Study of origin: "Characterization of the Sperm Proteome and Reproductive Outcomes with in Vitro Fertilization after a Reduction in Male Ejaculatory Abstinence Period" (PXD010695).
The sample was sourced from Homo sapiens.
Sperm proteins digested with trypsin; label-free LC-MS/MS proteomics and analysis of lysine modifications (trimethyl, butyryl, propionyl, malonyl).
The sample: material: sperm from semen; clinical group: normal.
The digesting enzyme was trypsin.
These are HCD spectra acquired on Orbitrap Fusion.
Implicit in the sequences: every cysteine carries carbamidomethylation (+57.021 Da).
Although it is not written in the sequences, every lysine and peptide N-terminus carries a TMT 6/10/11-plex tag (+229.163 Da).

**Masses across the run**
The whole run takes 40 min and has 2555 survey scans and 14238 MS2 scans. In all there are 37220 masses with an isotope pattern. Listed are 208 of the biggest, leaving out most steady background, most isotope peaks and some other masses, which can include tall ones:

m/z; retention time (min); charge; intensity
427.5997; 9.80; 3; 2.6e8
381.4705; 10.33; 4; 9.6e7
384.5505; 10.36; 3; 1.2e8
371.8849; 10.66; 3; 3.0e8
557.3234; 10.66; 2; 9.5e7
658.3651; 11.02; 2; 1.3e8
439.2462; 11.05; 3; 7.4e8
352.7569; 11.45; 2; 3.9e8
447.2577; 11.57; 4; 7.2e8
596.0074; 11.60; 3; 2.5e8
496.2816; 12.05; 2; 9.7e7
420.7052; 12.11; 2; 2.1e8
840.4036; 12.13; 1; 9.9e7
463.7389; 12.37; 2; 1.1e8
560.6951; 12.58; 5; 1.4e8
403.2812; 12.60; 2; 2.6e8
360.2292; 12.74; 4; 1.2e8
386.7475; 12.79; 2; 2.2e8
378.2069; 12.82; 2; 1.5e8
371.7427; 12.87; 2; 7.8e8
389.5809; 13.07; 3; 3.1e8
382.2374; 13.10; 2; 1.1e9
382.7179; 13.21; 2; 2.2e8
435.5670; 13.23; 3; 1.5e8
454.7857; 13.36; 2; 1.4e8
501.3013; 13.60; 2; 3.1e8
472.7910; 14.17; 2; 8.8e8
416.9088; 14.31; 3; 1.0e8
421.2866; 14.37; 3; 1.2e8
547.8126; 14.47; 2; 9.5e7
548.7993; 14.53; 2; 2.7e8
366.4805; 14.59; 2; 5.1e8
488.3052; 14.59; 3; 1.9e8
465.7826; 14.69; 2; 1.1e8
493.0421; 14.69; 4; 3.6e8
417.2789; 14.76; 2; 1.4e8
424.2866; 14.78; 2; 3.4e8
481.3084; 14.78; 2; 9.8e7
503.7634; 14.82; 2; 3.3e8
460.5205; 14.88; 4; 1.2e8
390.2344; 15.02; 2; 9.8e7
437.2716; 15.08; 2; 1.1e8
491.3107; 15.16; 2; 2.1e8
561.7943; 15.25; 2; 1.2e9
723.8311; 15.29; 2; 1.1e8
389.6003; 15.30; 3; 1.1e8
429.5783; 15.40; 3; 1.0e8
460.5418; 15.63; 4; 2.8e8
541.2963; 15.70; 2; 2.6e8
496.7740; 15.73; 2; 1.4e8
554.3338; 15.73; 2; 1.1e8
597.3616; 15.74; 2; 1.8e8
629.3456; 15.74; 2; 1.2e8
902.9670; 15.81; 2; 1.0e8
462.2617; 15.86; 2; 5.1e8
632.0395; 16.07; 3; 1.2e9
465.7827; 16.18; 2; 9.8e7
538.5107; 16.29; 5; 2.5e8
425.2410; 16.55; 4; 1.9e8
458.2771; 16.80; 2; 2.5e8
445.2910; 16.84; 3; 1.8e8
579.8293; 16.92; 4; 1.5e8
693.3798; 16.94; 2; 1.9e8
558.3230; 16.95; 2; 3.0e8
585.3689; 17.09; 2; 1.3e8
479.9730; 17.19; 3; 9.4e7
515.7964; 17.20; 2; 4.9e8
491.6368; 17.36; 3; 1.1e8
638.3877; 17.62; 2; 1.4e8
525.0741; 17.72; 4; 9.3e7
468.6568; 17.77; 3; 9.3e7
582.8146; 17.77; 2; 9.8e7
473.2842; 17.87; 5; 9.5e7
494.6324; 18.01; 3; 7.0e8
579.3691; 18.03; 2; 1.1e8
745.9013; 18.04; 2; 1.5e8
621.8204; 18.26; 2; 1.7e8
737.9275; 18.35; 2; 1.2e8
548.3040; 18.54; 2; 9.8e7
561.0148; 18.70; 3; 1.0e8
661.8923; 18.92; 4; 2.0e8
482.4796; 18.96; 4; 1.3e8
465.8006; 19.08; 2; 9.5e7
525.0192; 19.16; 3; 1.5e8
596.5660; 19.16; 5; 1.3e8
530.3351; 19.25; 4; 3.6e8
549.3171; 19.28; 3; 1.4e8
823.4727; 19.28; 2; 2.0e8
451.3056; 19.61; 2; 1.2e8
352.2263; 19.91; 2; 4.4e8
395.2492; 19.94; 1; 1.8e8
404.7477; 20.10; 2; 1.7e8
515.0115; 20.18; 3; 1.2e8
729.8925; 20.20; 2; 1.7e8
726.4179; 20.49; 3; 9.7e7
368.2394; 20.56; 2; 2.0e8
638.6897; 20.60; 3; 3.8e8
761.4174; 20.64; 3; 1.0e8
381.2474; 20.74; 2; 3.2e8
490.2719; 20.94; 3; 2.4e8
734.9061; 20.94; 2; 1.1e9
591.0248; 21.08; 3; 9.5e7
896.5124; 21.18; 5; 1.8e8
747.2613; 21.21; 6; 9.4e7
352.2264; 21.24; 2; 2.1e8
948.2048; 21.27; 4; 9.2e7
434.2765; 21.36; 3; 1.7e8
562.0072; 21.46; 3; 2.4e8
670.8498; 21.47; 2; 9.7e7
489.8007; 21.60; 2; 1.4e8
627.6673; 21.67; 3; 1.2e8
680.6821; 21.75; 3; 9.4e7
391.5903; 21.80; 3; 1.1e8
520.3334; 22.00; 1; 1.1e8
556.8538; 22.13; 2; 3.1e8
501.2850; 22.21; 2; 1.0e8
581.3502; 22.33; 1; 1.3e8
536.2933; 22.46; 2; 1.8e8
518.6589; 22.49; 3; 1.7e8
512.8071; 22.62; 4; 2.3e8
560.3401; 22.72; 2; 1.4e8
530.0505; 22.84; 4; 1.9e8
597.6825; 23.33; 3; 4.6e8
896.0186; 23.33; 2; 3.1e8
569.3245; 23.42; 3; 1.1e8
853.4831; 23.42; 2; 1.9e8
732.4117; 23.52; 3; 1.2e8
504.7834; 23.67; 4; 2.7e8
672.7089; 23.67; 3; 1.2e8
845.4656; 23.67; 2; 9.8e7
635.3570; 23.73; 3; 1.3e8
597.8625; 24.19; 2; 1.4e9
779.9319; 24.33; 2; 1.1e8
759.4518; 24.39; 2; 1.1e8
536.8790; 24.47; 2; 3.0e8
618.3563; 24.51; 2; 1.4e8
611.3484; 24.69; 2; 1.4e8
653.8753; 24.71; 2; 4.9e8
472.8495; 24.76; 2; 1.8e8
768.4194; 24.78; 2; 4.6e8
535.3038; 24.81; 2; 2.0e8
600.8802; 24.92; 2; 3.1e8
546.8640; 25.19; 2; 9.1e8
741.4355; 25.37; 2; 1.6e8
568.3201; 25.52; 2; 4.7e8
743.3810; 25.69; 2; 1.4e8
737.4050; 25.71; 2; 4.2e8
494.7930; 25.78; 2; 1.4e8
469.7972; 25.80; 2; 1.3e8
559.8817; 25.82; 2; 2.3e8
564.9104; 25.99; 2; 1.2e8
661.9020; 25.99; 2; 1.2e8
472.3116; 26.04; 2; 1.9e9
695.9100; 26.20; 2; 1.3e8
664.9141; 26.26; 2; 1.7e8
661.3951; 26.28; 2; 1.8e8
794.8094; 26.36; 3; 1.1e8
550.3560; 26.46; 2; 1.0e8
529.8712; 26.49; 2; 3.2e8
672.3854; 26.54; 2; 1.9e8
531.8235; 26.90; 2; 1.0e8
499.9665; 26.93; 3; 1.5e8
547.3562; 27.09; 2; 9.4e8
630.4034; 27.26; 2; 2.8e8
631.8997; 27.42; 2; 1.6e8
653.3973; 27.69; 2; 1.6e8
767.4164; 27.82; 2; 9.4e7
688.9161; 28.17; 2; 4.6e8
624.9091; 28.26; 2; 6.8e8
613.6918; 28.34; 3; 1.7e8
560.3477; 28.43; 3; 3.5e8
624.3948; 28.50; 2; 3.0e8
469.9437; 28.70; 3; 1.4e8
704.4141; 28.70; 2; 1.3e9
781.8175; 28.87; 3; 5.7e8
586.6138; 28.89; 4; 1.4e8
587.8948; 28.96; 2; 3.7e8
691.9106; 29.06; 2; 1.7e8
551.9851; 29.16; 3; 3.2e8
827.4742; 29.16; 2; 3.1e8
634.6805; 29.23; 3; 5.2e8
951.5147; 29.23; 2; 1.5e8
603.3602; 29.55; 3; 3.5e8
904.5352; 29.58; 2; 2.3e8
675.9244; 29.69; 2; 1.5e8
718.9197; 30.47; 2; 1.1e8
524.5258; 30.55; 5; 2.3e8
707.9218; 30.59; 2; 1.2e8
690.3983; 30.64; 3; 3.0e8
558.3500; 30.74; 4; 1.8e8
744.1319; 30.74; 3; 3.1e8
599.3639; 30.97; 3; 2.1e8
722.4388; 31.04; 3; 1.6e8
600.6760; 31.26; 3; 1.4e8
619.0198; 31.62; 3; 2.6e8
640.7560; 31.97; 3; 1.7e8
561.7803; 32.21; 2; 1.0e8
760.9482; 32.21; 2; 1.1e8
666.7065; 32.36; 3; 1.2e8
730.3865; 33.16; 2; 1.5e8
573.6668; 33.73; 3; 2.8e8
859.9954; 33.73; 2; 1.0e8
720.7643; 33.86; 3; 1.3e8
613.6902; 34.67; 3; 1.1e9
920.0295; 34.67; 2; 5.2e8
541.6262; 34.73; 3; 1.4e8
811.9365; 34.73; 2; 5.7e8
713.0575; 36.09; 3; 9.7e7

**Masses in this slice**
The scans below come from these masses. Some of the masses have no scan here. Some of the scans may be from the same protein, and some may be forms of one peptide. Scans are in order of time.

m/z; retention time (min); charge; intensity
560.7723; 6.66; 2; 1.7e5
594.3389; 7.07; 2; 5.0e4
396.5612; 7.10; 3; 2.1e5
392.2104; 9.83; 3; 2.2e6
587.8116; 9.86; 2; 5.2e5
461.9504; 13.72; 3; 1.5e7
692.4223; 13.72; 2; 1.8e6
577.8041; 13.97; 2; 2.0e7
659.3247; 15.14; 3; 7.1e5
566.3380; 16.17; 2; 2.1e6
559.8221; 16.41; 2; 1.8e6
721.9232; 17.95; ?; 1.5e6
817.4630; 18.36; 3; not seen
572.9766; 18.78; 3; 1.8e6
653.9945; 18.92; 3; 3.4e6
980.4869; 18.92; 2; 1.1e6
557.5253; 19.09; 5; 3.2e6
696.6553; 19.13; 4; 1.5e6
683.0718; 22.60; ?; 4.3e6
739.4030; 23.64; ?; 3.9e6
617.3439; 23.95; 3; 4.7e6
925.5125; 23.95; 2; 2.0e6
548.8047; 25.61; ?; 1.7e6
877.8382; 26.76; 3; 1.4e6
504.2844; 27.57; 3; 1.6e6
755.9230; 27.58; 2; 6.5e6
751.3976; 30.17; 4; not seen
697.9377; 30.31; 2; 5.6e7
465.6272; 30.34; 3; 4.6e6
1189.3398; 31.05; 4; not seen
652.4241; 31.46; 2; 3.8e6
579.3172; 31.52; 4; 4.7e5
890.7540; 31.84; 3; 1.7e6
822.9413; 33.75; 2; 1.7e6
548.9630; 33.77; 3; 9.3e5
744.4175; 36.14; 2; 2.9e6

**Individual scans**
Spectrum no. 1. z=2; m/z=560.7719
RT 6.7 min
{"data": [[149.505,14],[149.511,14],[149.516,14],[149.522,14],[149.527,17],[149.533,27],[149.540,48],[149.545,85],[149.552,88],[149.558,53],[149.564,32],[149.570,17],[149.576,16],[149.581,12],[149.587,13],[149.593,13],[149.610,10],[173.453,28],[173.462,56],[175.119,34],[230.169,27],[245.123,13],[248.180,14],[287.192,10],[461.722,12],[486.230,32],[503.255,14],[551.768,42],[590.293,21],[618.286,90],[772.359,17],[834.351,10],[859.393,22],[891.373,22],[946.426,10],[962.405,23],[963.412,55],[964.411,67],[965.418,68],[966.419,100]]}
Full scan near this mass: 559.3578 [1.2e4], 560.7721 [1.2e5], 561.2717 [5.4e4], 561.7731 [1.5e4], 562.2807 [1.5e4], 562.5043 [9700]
Matches:
1. GCGNPGSSR (near certain)
Labelled peaks:
- 175.119: y1
- 230.169: cleaved tag
- 245.123: y2-NH3
- 287.192: b1
- 486.230: b3-H2O
- 503.255: y5
- 551.768: parent-H2O 2+
- 590.293: a4
- 618.286: b4
- 772.359: b6
- 834.351: y8
- 859.393: b7
- 946.426: b8

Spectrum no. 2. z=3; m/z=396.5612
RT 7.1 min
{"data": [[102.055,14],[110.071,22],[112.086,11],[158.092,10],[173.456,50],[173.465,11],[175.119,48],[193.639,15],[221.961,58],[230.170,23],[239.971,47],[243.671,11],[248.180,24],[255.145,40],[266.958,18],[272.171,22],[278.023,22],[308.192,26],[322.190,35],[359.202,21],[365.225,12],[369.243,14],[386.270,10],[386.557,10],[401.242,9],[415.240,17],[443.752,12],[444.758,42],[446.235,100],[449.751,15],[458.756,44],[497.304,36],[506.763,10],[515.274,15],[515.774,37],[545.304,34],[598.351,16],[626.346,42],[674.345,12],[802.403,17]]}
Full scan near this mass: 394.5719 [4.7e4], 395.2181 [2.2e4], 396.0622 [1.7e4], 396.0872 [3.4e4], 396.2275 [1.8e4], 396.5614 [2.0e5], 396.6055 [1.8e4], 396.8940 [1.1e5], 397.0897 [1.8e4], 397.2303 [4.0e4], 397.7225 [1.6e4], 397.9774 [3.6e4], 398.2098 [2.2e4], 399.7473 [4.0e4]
Matches:
1. RQEVSSPR (near certain)
Labelled peaks:
- 102.055: E immonium
- 112.086: R-NH3 immonium
- 158.092: y1-NH3
- 175.119: y1
- 193.639: b1 2+
- 230.170: cleaved tag
- 255.145: y2-NH3
- 272.171: y2
- 322.190: b3 2+
- 359.202: y3
- 386.270: b1
- 415.240: b5 2+
- 446.235: y4
- 449.751: b6-H2O 2+
- 458.756: b6 2+
- 497.304: b2-NH3
- 545.304: y5
- 626.346: b3-NH3
- 674.345: y6
- 802.403: y7

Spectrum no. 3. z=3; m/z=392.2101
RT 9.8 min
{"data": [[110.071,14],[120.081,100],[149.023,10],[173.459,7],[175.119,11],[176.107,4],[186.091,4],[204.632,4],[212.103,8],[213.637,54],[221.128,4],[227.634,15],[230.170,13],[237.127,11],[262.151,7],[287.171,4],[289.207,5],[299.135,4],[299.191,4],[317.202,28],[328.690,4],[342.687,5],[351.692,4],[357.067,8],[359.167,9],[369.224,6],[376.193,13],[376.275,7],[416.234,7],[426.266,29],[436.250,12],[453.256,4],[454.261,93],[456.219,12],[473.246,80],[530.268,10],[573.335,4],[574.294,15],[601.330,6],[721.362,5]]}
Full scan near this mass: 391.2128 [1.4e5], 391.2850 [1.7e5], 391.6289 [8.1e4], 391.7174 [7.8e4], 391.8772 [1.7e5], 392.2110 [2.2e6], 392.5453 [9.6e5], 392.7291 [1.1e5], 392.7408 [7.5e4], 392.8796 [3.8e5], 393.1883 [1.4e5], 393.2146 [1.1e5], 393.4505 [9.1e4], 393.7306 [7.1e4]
Matches:
1. SHFTPNSR (near certain)
Labelled peaks:
- 110.071: H immonium
- 120.081: F immonium
- 175.119: y1
- 212.103: PN internal
- 227.634: b2 2+
- 230.170: cleaved tag
- 237.127: y4 2+
- 262.151: y2
- 289.207: a1
- 299.135: PNS internal
- 317.202: b1
- 342.687: b4-H2O 2+
- 351.692: b4 2+
- 359.167: y3-NH3
- 376.193: y3
- 426.266: a2
- 436.250: b2-H2O
- 454.261: b2
- 456.219: y4-NH3
- 473.246: y4
- 573.335: a3
- 574.294: y5
- 601.330: b3
- 721.362: y6

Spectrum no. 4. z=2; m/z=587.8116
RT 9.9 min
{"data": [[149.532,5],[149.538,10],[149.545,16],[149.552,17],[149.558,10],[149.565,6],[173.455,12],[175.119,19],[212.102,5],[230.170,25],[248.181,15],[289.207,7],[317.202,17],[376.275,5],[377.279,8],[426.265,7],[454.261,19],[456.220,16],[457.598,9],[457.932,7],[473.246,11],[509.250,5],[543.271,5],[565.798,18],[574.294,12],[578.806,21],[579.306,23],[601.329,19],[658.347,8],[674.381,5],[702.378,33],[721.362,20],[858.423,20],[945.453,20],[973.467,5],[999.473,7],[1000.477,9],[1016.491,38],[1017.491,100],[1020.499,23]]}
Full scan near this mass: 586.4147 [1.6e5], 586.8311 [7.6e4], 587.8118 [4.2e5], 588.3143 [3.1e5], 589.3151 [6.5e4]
Same neutral mass as scan 3, in a different charge state and at about the same time. The peaks in common include scan 3's b1, b2, b3, y1, y4, y5 and y6.
Matches:
1. SHFTPNSR (near certain)
Labelled peaks:
- 175.119: y1
- 230.170: cleaved tag
- 289.207: a1
- 317.202: b1
- 426.265: a2
- 454.261: b2
- 456.220: y4-NH3
- 473.246: y4
- 574.294: y5
- 578.806: parent-H2O 2+
- 579.306: parent-H2O 2+ iso1
- 601.329: b3
- 674.381: a4
- 702.378: b4
- 721.362: y6
- 858.423: y7

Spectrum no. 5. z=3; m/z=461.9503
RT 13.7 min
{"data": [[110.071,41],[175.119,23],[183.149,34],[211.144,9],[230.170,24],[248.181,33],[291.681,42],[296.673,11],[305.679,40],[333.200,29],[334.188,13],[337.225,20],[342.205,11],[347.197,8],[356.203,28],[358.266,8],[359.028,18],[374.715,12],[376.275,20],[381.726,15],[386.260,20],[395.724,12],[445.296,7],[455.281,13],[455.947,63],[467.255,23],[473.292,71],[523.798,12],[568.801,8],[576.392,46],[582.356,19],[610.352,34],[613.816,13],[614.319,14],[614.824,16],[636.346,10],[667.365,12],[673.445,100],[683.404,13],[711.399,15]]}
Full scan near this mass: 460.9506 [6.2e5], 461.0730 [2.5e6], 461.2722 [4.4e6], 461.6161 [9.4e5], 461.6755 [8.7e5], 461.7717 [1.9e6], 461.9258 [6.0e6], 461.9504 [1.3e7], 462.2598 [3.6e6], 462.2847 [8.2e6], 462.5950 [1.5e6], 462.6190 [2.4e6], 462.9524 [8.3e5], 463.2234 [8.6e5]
Matches:
1. GVSHTPISK (near certain)
Labelled peaks:
- 110.071: H immonium
- 183.149: PI-CO internal
- 211.144: PI internal
- 230.170: cleaved tag
- 296.673: b4-H2O 2+
- 305.679: b4 2+
- 337.225: y4 2+
- 347.197: b5-H2O 2+
- 356.203: b5 2+
- 358.266: a2
- 376.275: y1
- 386.260: b2
- 395.724: b6-H2O 2+
- 445.296: a3
- 455.281: b3-H2O
- 455.947: parent-H2O 3+
- 473.292: b3
- 576.392: y3
- 582.356: a4
- 610.352: b4
- 673.445: y4
- 683.404: a5
- 711.399: b5

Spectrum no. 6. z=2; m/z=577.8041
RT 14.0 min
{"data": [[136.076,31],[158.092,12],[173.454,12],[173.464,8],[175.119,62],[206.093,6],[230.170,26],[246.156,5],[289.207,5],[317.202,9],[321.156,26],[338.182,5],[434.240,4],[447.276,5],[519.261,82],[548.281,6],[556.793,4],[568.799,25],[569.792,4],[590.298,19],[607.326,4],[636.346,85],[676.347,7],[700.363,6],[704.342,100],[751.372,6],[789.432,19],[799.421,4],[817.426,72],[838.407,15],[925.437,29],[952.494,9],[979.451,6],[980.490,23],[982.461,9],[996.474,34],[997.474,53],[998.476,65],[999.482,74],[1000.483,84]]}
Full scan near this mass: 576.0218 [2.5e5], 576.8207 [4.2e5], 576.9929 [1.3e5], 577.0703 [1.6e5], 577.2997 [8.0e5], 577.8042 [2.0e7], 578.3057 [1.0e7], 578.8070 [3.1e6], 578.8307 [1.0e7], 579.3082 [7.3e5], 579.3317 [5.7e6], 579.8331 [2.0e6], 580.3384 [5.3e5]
Matches:
1. SSDANLYR (near certain)
Labelled peaks:
- 136.076: Y immonium
- 158.092: y1-NH3
- 175.119: y1
- 230.170: cleaved tag
- 289.207: a1
- 317.202: b1
- 321.156: y2-NH3
- 338.182: y2
- 434.240: y3-NH3
- 519.261: b3
- 548.281: y4-NH3
- 568.799: parent-H2O 2+
- 590.298: b4
- 636.346: y5
- 676.347: a5
- 704.342: b5
- 751.372: y6
- 789.432: a6
- 799.421: b6-H2O
- 817.426: b6
- 838.407: y7
- 952.494: a7
- 980.490: b7

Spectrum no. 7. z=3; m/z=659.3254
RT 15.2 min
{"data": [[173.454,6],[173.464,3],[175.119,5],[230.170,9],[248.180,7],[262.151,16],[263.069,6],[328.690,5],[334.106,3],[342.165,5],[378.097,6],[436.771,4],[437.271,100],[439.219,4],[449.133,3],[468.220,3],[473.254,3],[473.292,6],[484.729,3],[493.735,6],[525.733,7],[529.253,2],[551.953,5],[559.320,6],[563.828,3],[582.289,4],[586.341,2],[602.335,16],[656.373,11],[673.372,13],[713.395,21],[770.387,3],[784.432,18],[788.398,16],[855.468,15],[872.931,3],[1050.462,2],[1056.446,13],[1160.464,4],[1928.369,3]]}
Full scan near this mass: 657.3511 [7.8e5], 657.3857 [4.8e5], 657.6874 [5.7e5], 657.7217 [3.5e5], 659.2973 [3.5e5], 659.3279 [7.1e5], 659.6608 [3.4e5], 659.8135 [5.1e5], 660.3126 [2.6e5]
Matches:
1. TAAEADM[+15.9949]DAAAGPPVSTR (near certain)
Labelled peaks:
- 175.119: y1
- 230.170: cleaved tag
- 328.690: y6 2+
- 334.106: ADM[+15.9949] internal
- 378.097: DM[+15.9949]D internal
- 449.133: ADM[+15.9949]D internal
- 473.292: b3
- 559.320: y5
- 602.335: b4
- 656.373: y6
- 673.372: b5
- 713.395: y7
- 770.387: b6-H2O
- 784.432: y8
- 788.398: b6
- 855.468: y9
- 1050.462: b8

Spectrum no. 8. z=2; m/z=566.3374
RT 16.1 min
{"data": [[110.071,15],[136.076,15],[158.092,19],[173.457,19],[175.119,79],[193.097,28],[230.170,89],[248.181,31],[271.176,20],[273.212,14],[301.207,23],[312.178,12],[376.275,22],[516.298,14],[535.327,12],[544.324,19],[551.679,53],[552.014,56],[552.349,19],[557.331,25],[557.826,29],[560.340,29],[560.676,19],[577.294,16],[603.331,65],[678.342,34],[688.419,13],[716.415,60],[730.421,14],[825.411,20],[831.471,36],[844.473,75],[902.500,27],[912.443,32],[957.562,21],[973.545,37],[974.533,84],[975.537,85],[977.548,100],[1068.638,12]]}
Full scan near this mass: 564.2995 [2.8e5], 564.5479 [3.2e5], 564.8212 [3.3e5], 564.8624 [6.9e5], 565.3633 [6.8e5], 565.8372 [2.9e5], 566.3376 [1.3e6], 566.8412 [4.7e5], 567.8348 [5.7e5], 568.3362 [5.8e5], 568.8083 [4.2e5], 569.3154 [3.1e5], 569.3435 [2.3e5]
Matches:
1. ATNSIQIR (near certain)
Labelled peaks:
- 158.092: y1-NH3
- 175.119: y1
- 230.170: cleaved tag
- 271.176: y2-NH3
- 273.212: a1
- 301.207: b1
- 516.298: b3
- 557.331: parent-H2O 2+
- 557.826: parent-NH3 2+
- 603.331: b4
- 688.419: a5
- 716.415: b5
- 730.421: y6
- 831.471: y7
- 844.473: b6
- 957.562: b7

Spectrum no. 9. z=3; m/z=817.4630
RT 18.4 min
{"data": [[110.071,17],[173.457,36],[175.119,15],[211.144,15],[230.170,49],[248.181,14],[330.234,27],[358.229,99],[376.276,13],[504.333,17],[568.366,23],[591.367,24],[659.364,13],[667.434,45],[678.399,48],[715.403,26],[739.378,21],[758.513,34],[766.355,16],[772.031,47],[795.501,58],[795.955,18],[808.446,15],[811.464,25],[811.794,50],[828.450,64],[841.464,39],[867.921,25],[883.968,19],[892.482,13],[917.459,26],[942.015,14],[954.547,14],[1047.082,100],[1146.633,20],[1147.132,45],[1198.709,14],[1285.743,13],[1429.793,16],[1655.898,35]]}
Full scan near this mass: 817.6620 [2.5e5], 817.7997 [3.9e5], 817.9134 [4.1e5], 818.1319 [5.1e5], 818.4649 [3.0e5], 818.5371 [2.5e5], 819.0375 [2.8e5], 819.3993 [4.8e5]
Matches:
1. QPLVQPEGSSSGGPGTKPLR (very likely)
Labelled peaks:
- 175.119: y1
- 211.144: PL internal
- 230.170: cleaved tag
- 330.234: a1
- 358.229: b1
- 568.366: b3
- 667.434: b4
- 715.403: y13 2+
- 811.464: parent-H2O 3+
- 811.794: parent-NH3 3+
- 828.450: y15 2+
- 883.968: y16-NH3 2+
- 892.482: y16 2+
- 942.015: y17 2+
- 1047.082: y19 2+
- 1198.709: y10
- 1285.743: y11
- 1429.793: y13
- 1655.898: y15

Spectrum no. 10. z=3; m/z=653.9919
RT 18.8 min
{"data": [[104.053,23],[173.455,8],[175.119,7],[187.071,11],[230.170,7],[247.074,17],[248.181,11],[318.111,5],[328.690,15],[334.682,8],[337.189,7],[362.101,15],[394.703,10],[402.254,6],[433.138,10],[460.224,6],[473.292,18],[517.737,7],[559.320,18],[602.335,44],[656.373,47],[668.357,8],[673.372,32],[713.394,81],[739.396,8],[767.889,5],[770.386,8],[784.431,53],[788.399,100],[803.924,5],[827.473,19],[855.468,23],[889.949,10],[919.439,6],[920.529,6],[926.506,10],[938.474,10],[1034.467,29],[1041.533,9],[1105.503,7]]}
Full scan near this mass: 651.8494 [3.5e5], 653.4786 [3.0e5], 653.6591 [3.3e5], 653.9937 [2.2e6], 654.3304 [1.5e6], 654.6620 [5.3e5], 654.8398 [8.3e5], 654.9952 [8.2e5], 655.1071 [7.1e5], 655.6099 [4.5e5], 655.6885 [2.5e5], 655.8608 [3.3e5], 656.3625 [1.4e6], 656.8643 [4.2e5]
Relative to scan 7, this peptide measures about 16.00 Da lighter. Recurring here: that scan's b6, y1, y5, y6, y6 2+, y7, y8 and y9. Moved by the same mass: scan 7's b8 to 1034.467.
Matches:
1. TAAEADMDAAAGPPVSTR (near certain)
Labelled peaks:
- 104.053: M immonium
- 175.119: y1
- 187.071: AD internal
- 230.170: cleaved tag
- 247.074: DM internal
- 318.111: ADM internal
- 328.690: y6 2+
- 362.101: DMD internal
- 402.254: b2
- 433.138: ADMD internal
- 473.292: b3
- 559.320: y5
- 602.335: b4
- 656.373: y6
- 673.372: b5
- 713.394: y7
- 770.386: b6-H2O
- 784.431: y8
- 788.399: b6
- 855.468: y9
- 919.439: b7
- 926.506: y10
- 1034.467: b8
- 1041.533: y11
- 1105.503: b9

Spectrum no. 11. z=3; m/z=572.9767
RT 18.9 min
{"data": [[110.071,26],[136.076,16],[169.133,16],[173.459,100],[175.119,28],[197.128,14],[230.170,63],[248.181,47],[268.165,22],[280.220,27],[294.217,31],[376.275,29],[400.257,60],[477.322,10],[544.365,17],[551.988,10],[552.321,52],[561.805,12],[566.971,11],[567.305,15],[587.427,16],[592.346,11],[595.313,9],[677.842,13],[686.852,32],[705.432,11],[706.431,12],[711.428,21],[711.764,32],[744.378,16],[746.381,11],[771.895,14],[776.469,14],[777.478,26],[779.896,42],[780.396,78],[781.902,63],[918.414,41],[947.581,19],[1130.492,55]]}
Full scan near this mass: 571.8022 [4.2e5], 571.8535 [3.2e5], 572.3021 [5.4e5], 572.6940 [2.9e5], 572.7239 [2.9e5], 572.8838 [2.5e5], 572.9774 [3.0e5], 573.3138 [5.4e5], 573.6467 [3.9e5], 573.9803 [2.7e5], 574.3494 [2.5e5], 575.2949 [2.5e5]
Matches:
1. KPDCYYSIGR (near certain)
Labelled peaks:
- 136.076: Y immonium
- 175.119: y1
- 230.170: cleaved tag
- 294.217: b1 2+
- 400.257: b3 2+
- 561.805: b5 2+
- 566.971: parent-H2O 3+
- 567.305: parent-NH3 3+
- 587.427: b1
- 595.313: y5
- 677.842: b7-H2O 2+
- 686.852: b7 2+
- 918.414: y7
- 1130.492: y9

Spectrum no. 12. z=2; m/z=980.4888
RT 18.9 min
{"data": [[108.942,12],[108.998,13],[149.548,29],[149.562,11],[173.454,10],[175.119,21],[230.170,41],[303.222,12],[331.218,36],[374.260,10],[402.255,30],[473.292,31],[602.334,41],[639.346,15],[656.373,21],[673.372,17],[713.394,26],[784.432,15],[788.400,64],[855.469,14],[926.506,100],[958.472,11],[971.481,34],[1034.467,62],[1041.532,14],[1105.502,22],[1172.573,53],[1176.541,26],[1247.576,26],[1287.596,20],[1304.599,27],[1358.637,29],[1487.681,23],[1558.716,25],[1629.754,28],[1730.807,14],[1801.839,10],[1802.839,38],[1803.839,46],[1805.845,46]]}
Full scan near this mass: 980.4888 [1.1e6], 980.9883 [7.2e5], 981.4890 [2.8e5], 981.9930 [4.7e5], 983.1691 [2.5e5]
The same neutral mass as scan 10, at another charge and at about the same time. Shared peaks include scan 10's b9, y1, y6, y7, y8, y9, y10 and y11.
Matches:
1. TAAEADMDAAAGPPVSTR (near certain)
Labelled peaks:
- 175.119: y1
- 230.170: cleaved tag
- 303.222: a1
- 331.218: b1
- 374.260: a2
- 402.255: b2
- 473.292: b3
- 602.334: b4
- 639.346: y6-NH3
- 656.373: y6
- 673.372: b5
- 713.394: y7
- 784.432: y8
- 788.400: b6
- 855.469: y9
- 926.506: y10
- 971.481: parent-H2O 2+
- 1034.467: b8
- 1041.532: y11
- 1105.502: b9
- 1172.573: y12
- 1176.541: b10
- 1247.576: b11
- 1287.596: y13
- 1304.599: b12
- 1358.637: y14
- 1487.681: y15
- 1558.716: y16
- 1629.754: y17

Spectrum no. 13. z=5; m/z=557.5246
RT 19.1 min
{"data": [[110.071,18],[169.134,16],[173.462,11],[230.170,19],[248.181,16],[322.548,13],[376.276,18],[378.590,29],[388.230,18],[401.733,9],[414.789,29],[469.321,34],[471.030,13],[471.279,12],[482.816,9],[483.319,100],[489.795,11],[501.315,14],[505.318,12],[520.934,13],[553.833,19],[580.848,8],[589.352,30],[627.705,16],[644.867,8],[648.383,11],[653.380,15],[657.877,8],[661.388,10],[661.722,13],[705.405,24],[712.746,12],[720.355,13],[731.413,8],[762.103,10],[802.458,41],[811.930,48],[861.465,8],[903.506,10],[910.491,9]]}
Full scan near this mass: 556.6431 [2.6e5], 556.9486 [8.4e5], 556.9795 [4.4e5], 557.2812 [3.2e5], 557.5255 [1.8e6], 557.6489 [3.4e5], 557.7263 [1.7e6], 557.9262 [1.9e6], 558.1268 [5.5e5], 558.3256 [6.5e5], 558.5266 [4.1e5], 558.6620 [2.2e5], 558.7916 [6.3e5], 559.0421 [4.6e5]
Matches:
1. ALGKHPVSCKDTPGFIVNR (near certain)
Labelled peaks:
- 110.071: H immonium
- 230.170: cleaved tag
- 322.548: b5 3+
- 388.230: y3
- 401.733: y7 2+
- 414.789: b4 2+
- 483.319: b5 2+
- 501.315: y4
- 627.705: b11 3+
- 648.383: y5
- 661.388: b12 3+
- 661.722: b12 3+ iso1
- 705.405: y6
- 712.746: b14 3+
- 720.355: SCKD internal
- 802.458: y7
- 811.930: y12 2+
- 861.465: y13 2+
- 903.506: y8

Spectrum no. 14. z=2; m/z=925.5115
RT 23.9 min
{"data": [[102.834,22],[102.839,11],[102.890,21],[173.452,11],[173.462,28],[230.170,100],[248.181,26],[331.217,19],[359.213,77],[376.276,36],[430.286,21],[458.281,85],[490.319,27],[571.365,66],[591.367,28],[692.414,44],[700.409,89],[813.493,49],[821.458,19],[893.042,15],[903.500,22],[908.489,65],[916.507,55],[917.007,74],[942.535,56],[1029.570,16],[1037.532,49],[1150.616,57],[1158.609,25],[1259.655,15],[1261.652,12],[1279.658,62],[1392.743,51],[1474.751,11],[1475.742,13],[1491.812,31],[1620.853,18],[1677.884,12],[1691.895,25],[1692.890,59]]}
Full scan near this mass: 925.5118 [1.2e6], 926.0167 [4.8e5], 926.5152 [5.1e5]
Matches:
1. EVIELESETTNK (near certain)
Labelled peaks:
- 230.170: cleaved tag
- 331.217: a1
- 359.213: b1
- 376.276: y1
- 430.286: a2
- 458.281: b2
- 490.319: y2
- 571.365: b3
- 591.367: y3
- 692.414: y4
- 700.409: b4
- 813.493: b5
- 821.458: y5
- 908.489: y6
- 916.507: parent-H2O 2+
- 917.007: parent-NH3 2+
- 942.535: b6
- 1029.570: b7
- 1037.532: y7
- 1150.616: y8
- 1158.609: b8
- 1259.655: b9
- 1261.652: y9-H2O
- 1279.658: y9
- 1392.743: y10
- 1474.751: b11
- 1475.742: b11 iso1
- 1491.812: y11

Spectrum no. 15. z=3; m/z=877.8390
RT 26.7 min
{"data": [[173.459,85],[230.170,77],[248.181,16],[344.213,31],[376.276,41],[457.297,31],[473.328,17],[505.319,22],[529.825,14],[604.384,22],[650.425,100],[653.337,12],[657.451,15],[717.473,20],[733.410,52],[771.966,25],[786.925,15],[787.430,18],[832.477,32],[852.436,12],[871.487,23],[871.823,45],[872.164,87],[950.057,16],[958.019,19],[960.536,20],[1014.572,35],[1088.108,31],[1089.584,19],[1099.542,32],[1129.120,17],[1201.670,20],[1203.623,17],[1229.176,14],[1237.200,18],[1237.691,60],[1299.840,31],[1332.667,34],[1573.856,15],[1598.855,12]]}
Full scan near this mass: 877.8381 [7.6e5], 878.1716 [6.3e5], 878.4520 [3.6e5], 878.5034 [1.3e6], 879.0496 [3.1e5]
Matches:
1. NLFEVQENEPQKLVEK (near certain)
Labelled peaks:
- 230.170: cleaved tag
- 344.213: b1
- 376.276: y1
- 457.297: b2
- 505.319: y2
- 604.384: y3
- 650.425: y7 2+
- 717.473: y4
- 733.410: b4
- 771.966: y9 2+
- 832.477: b5
- 872.164: parent-NH3 3+
- 950.057: y12 2+
- 958.019: b12 2+
- 960.536: b6
- 1014.572: b13 2+
- 1088.108: y14 2+
- 1089.584: b7
- 1203.623: b8
- 1299.840: y7
- 1332.667: b9

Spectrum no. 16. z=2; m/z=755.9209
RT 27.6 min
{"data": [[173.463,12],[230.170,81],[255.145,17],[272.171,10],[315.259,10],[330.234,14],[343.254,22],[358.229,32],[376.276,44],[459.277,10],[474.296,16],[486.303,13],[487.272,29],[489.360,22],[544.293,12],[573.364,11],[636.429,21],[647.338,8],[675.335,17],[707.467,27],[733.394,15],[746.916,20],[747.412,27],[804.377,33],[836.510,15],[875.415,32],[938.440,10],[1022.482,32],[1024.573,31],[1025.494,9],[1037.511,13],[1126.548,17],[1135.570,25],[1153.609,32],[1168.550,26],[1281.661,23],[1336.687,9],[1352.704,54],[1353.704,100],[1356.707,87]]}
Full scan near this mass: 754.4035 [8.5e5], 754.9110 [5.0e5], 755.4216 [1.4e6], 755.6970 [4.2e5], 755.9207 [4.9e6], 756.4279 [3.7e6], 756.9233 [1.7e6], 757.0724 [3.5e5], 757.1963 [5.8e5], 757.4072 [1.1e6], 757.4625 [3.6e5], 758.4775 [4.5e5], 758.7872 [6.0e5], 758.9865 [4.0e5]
Matches:
1. QEGMEAFLK (near certain)
Labelled peaks:
- 230.170: cleaved tag
- 330.234: a1
- 358.229: b1
- 376.276: y1
- 459.277: a2
- 487.272: b2
- 489.360: y2
- 544.293: b3
- 636.429: y3
- 647.338: a4
- 675.335: b4
- 707.467: y4
- 746.916: parent-H2O 2+
- 747.412: parent-NH3 2+
- 804.377: b5
- 836.510: y5
- 875.415: b6
- 1022.482: b7
- 1024.573: y7
- 1135.570: b8
- 1153.609: y8
Likely interfering peptide: LMVCYETLPR (2+), giving y2 272.171, b2 474.296, y4 486.303, b3 573.364, b4 733.394, y7 938.440, y8 1037.511, b7 1126.548, y9 1168.550, b9 1336.687

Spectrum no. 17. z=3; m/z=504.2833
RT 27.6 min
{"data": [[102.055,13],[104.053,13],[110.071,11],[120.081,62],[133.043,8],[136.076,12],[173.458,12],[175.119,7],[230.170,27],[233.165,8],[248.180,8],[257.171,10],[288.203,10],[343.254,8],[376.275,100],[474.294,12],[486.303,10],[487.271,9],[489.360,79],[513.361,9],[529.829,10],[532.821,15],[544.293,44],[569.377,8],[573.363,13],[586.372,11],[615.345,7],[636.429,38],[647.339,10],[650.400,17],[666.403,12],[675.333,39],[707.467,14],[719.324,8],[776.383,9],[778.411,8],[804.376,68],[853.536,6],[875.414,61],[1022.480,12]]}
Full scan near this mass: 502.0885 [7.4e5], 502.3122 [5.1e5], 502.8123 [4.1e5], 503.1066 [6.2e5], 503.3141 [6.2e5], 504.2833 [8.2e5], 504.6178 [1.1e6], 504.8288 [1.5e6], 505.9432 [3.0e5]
The same neutral mass as scan 16, in a different charge state and at about the same time. Recurring here: that scan's b4, b5, b6, b7, y1, y2, y3 and y4.
Matches:
1. QEGMEAFLK (near certain)
Labelled peaks:
- 102.055: E immonium
- 104.053: M immonium
- 120.081: F immonium
- 230.170: cleaved tag
- 376.275: y1
- 487.271: b2
- 489.360: y2
- 544.293: b3
- 636.429: y3
- 647.339: a4
- 675.333: b4
- 707.467: y4
- 776.383: a5
- 804.376: b5
- 875.414: b6
- 1022.480: b7

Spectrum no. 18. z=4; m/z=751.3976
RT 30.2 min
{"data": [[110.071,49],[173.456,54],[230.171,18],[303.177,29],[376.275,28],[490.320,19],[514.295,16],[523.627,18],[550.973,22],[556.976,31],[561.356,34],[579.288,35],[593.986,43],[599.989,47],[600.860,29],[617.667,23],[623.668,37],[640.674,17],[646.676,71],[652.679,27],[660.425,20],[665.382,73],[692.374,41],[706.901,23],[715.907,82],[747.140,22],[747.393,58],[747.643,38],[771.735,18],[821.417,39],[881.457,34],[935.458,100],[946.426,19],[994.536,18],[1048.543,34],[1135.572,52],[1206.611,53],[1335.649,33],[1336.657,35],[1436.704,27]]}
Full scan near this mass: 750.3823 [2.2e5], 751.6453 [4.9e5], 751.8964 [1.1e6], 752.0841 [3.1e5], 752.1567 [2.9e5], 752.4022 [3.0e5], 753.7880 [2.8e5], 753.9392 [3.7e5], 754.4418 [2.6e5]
Matches: no peptide assigned

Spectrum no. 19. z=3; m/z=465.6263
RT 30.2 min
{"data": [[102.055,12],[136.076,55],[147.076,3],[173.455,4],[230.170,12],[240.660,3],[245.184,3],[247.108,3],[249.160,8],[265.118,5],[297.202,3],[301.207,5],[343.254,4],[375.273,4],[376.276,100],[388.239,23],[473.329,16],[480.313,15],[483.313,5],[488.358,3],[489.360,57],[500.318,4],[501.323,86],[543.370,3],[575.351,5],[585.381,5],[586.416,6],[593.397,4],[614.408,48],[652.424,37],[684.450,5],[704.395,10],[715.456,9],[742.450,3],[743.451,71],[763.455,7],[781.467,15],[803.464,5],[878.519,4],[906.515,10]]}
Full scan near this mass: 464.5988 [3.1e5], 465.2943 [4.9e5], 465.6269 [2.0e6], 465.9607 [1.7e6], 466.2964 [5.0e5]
Matches:
1. ASLIEYIK (near certain)
Labelled peaks:
- 102.055: E immonium
- 136.076: Y immonium
- 230.170: cleaved tag
- 245.184: y2 2+
- 301.207: b1
- 376.276: y1
- 388.239: b2
- 473.329: a3
- 483.313: b3-H2O
- 489.360: y2
- 501.323: b3
- 586.416: a4
- 614.408: b4
- 652.424: y3
- 715.456: a5
- 743.451: b5
- 763.455: y4-H2O
- 781.467: y4
- 878.519: a6
- 906.515: b6
Likely interfering peptide: LHLVESLLSR (3+), giving b2 480.313, y5 575.351, b3 593.397, y6 704.395, y7 803.464

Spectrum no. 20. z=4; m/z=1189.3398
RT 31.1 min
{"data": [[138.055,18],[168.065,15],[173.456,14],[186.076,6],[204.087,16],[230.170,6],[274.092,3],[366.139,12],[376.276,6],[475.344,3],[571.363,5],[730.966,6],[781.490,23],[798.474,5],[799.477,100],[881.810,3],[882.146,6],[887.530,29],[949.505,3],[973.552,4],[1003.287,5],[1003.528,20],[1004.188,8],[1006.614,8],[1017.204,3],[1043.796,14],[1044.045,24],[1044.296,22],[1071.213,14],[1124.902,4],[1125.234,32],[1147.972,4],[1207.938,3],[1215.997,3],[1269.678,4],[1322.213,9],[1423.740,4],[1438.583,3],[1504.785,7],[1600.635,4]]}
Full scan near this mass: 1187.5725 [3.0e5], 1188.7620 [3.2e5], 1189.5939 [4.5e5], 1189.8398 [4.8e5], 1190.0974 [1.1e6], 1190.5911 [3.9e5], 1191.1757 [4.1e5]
Matches: no confident match

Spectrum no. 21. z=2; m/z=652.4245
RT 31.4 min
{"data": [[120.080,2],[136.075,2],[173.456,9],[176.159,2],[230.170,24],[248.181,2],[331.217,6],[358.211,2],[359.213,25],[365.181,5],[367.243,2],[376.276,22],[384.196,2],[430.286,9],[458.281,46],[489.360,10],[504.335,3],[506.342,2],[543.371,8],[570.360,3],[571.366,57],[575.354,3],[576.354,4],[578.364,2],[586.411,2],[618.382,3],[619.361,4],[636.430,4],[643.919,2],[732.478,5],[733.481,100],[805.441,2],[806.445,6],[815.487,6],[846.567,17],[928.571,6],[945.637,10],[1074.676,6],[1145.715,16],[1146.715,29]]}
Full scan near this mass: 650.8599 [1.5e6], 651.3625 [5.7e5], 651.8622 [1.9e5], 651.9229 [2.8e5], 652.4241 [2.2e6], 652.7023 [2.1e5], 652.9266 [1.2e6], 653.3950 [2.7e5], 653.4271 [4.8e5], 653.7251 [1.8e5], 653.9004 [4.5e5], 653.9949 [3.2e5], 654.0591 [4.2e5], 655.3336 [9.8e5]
Matches:
1. EVIPFLK (near certain)
Labelled peaks:
- 120.080: F immonium
- 230.170: cleaved tag
- 331.217: a1
- 358.211: IPF internal
- 359.213: b1
- 367.243: y4 2+
- 376.276: y1
- 430.286: a2
- 458.281: b2
- 489.360: y2
- 543.371: a3
- 571.366: b3
- 636.430: y3
- 733.481: y4
- 815.487: b5
- 846.567: y5
- 928.571: b6
- 945.637: y6

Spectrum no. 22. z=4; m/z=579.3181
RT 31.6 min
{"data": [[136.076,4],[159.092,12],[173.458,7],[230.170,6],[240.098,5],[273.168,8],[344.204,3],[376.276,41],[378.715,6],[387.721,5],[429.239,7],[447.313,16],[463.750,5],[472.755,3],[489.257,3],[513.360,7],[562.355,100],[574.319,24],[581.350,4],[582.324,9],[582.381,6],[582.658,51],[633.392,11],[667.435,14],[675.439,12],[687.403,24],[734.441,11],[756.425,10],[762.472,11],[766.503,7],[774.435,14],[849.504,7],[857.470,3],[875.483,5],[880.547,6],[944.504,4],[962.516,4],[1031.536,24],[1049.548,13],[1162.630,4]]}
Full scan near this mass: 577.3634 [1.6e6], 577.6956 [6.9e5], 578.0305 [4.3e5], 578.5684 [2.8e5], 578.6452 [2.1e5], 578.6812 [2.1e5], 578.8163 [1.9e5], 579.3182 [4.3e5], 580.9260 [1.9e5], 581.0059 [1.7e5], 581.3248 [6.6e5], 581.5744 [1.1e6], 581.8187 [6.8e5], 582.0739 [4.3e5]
Matches: unidentified

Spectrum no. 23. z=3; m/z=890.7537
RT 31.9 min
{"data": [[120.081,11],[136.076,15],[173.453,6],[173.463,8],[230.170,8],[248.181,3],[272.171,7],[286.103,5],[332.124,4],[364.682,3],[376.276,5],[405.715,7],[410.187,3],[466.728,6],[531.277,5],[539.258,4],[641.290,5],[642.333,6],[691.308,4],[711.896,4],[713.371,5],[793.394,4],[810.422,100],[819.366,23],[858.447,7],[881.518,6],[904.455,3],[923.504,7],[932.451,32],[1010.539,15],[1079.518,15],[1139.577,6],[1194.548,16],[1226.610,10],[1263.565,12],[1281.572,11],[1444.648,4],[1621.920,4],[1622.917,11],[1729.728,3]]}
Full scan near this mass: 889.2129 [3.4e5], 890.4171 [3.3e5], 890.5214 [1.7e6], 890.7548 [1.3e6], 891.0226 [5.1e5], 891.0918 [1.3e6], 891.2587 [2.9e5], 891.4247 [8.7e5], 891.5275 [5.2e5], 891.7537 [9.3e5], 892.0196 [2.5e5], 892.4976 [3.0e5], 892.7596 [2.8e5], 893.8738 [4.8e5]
Matches:
1. WDCQLFDSYSESLPANQQPR (near certain)
Labelled peaks:
- 120.081: F immonium
- 136.076: Y immonium
- 230.170: cleaved tag
- 272.171: y2
- 405.715: y7 2+
- 531.277: b2
- 539.258: PANQQ internal
- 642.333: y5
- 691.308: b3
- 713.371: y6
- 793.394: y7-NH3
- 810.422: y7
- 819.366: b4
- 904.455: a5
- 923.504: y8
- 932.451: b5
- 1010.539: y9
- 1079.518: b6
- 1139.577: y10
- 1194.548: b7
- 1226.610: y11
- 1263.565: b8-H2O
- 1281.572: b8
- 1444.648: b9
- 1729.728: b12-H2O

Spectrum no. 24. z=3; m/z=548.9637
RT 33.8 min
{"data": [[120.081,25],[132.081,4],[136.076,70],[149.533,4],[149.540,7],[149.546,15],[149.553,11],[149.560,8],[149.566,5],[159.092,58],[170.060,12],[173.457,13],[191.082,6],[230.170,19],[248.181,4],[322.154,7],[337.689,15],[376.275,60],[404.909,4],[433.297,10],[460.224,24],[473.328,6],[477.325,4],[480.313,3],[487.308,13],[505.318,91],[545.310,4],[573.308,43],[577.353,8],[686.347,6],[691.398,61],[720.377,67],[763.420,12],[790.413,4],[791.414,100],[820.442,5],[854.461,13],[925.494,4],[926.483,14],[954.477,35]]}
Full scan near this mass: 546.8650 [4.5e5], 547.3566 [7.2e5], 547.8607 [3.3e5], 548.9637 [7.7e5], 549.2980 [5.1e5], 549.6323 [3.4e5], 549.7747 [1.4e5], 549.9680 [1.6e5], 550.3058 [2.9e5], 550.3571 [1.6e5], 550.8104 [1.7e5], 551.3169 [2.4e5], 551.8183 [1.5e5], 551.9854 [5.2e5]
Matches:
1. DDLFAYWEK (near certain)
Labelled peaks:
- 120.081: F immonium
- 136.076: Y immonium
- 159.092: W immonium
- 230.170: cleaved tag
- 337.689: y3-NH3 2+
- 376.275: y1
- 460.224: b2
- 487.308: y2-H2O
- 505.318: y2
- 545.310: a3
- 573.308: b3
- 691.398: y3
- 720.377: b4
- 763.420: a5
- 791.414: b5
- 854.461: y4
- 925.494: y5
- 926.483: a6
- 954.477: b6

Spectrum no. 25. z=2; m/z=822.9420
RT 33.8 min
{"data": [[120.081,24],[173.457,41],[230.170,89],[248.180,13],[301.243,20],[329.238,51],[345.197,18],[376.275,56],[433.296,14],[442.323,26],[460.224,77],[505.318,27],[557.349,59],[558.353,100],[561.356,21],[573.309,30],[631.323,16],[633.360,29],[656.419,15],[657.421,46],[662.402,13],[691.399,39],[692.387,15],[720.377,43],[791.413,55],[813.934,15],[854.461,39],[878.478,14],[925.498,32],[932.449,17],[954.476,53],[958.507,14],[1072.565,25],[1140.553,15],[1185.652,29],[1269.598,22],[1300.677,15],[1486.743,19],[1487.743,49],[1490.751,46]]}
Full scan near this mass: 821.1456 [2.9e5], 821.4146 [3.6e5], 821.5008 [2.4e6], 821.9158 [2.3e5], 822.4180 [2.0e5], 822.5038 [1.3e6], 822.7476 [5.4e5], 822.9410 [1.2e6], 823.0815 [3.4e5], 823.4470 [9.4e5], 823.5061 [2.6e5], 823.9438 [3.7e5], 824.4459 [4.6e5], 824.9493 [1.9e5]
The same neutral mass as scan 24, at another charge and at about the same time. Recurring here: scan 24's b4, b5, b6, y1, y2, y3, y4 and y5.
Matches:
1. DDLFAYWEK (near certain)
Labelled peaks:
- 120.081: F immonium
- 230.170: cleaved tag
- 345.197: b1
- 376.275: y1
- 460.224: b2
- 505.318: y2
- 573.309: b3
- 691.399: y3
- 720.377: b4
- 791.413: b5
- 813.934: parent-H2O 2+
- 854.461: y4
- 925.498: y5
- 954.476: b6
- 1072.565: y6
- 1140.553: b7
- 1185.652: y7
- 1269.598: b8
- 1300.677: y8

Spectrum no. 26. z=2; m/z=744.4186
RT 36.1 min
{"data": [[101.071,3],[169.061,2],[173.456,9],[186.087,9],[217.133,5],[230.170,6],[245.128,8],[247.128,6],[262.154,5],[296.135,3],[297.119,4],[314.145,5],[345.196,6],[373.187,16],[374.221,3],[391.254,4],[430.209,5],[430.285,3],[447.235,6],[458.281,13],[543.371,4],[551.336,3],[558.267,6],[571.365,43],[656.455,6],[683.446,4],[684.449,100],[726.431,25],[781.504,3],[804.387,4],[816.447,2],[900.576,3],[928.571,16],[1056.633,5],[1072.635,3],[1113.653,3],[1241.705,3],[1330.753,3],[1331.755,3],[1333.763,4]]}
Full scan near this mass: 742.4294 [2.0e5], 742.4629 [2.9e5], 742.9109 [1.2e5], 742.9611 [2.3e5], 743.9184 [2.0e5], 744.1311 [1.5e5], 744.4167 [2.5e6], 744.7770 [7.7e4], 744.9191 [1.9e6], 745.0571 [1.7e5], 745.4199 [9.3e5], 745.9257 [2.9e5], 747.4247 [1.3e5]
Matches:
1. DILLPFQGQLD (near certain)
Labelled peaks:
- 101.071: Q immonium
- 186.087: QG internal
- 217.133: PF-CO internal
- 230.170: cleaved tag
- 245.128: PF internal
- 247.128: y2
- 314.145: QGQ internal
- 345.196: b1
- 373.187: PFQ internal
- 430.209: PFQG internal
- 430.285: a2
- 458.281: b2
- 543.371: a3
- 558.267: PFQGQ internal
- 571.365: b3
- 656.455: a4
- 684.449: b4
- 781.504: b5
- 804.387: y7
- 900.576: a6
- 928.571: b6
- 1056.633: b7
- 1113.653: b8
- 1241.705: b9

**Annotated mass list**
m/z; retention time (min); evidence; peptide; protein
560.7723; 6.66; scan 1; GCGNPGSSR; GARIN4
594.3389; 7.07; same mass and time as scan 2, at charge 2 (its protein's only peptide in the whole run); RQEVSSPR; TANK (rests on one peptide)
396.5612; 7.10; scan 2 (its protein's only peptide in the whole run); RQEVSSPR; TANK (rests on one peptide)
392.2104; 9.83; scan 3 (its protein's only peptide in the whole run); SHFTPNSR; HGD (rests on one peptide)
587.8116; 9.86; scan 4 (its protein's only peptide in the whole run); SHFTPNSR; HGD (rests on one peptide)
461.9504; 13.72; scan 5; GVSHTPISK; GARIN4
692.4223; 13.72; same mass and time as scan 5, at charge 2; GVSHTPISK; GARIN4
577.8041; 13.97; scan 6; SSDANLYR; CAMP
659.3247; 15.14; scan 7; TAAEADM[+15.9949]DAAAGPPVSTR; GARIN4
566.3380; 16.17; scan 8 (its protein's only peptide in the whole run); ATNSIQIR; DLEC1 (rests on one peptide)
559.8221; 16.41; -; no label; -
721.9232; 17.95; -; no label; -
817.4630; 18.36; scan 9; QPLVQPEGSSSGGPGTKPLR; REPS2
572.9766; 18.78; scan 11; KPDCYYSIGR; CPM
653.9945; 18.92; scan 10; TAAEADMDAAAGPPVSTR; GARIN4
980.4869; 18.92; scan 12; TAAEADMDAAAGPPVSTR; GARIN4
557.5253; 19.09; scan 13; ALGKHPVSCKDTPGFIVNR; HADH
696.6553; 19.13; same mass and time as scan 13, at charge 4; ALGKHPVSCKDTPGFIVNR; HADH
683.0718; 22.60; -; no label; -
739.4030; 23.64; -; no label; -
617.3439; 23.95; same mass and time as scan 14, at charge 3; EVIELESETTNK; CFAP210
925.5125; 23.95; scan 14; EVIELESETTNK; CFAP210
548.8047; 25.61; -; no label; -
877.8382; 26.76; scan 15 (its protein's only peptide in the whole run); NLFEVQENEPQKLVEK; CACNA2D2 (rests on one peptide)
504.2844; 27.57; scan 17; QEGMEAFLK; CPM
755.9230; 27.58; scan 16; QEGMEAFLK; CPM
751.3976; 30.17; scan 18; no label; -
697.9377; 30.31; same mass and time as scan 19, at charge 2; ASLIEYIK; CPM
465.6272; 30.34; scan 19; ASLIEYIK; CPM
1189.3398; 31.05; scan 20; no label; -
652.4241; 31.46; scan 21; EVIPFLK; PCM1 (or a close relative)
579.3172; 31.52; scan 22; no label; -
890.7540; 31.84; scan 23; WDCQLFDSYSESLPANQQPR; REPS2
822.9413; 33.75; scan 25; DDLFAYWEK; GARIN4
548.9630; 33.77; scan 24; DDLFAYWEK; GARIN4
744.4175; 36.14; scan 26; DILLPFQGQLD; CPM

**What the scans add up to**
- Scans 1, 5, 7, 10, 12, 24 and 25: 4 peptides of Golgi-associated RAB2 interactor protein 4 (GARIN4, Q8IYT1). These scans cover residues 161-169, 381-398, 477-485 and 492-500 of its 594 residues.
- Scans 9 and 23: 2 peptides of RalBP1-associated Eps domain-containing protein 2 (REPS2, Q8NFH8). These scans cover residues 231-250 and 378-397 of its 660 residues.
- Scans 11, 16, 17, 19 and 26: 4 peptides of Carboxypeptidase M (CPM, P14384). These scans cover residues 25-33, 135-144, 302-309 and 391-401 of its 443 residues.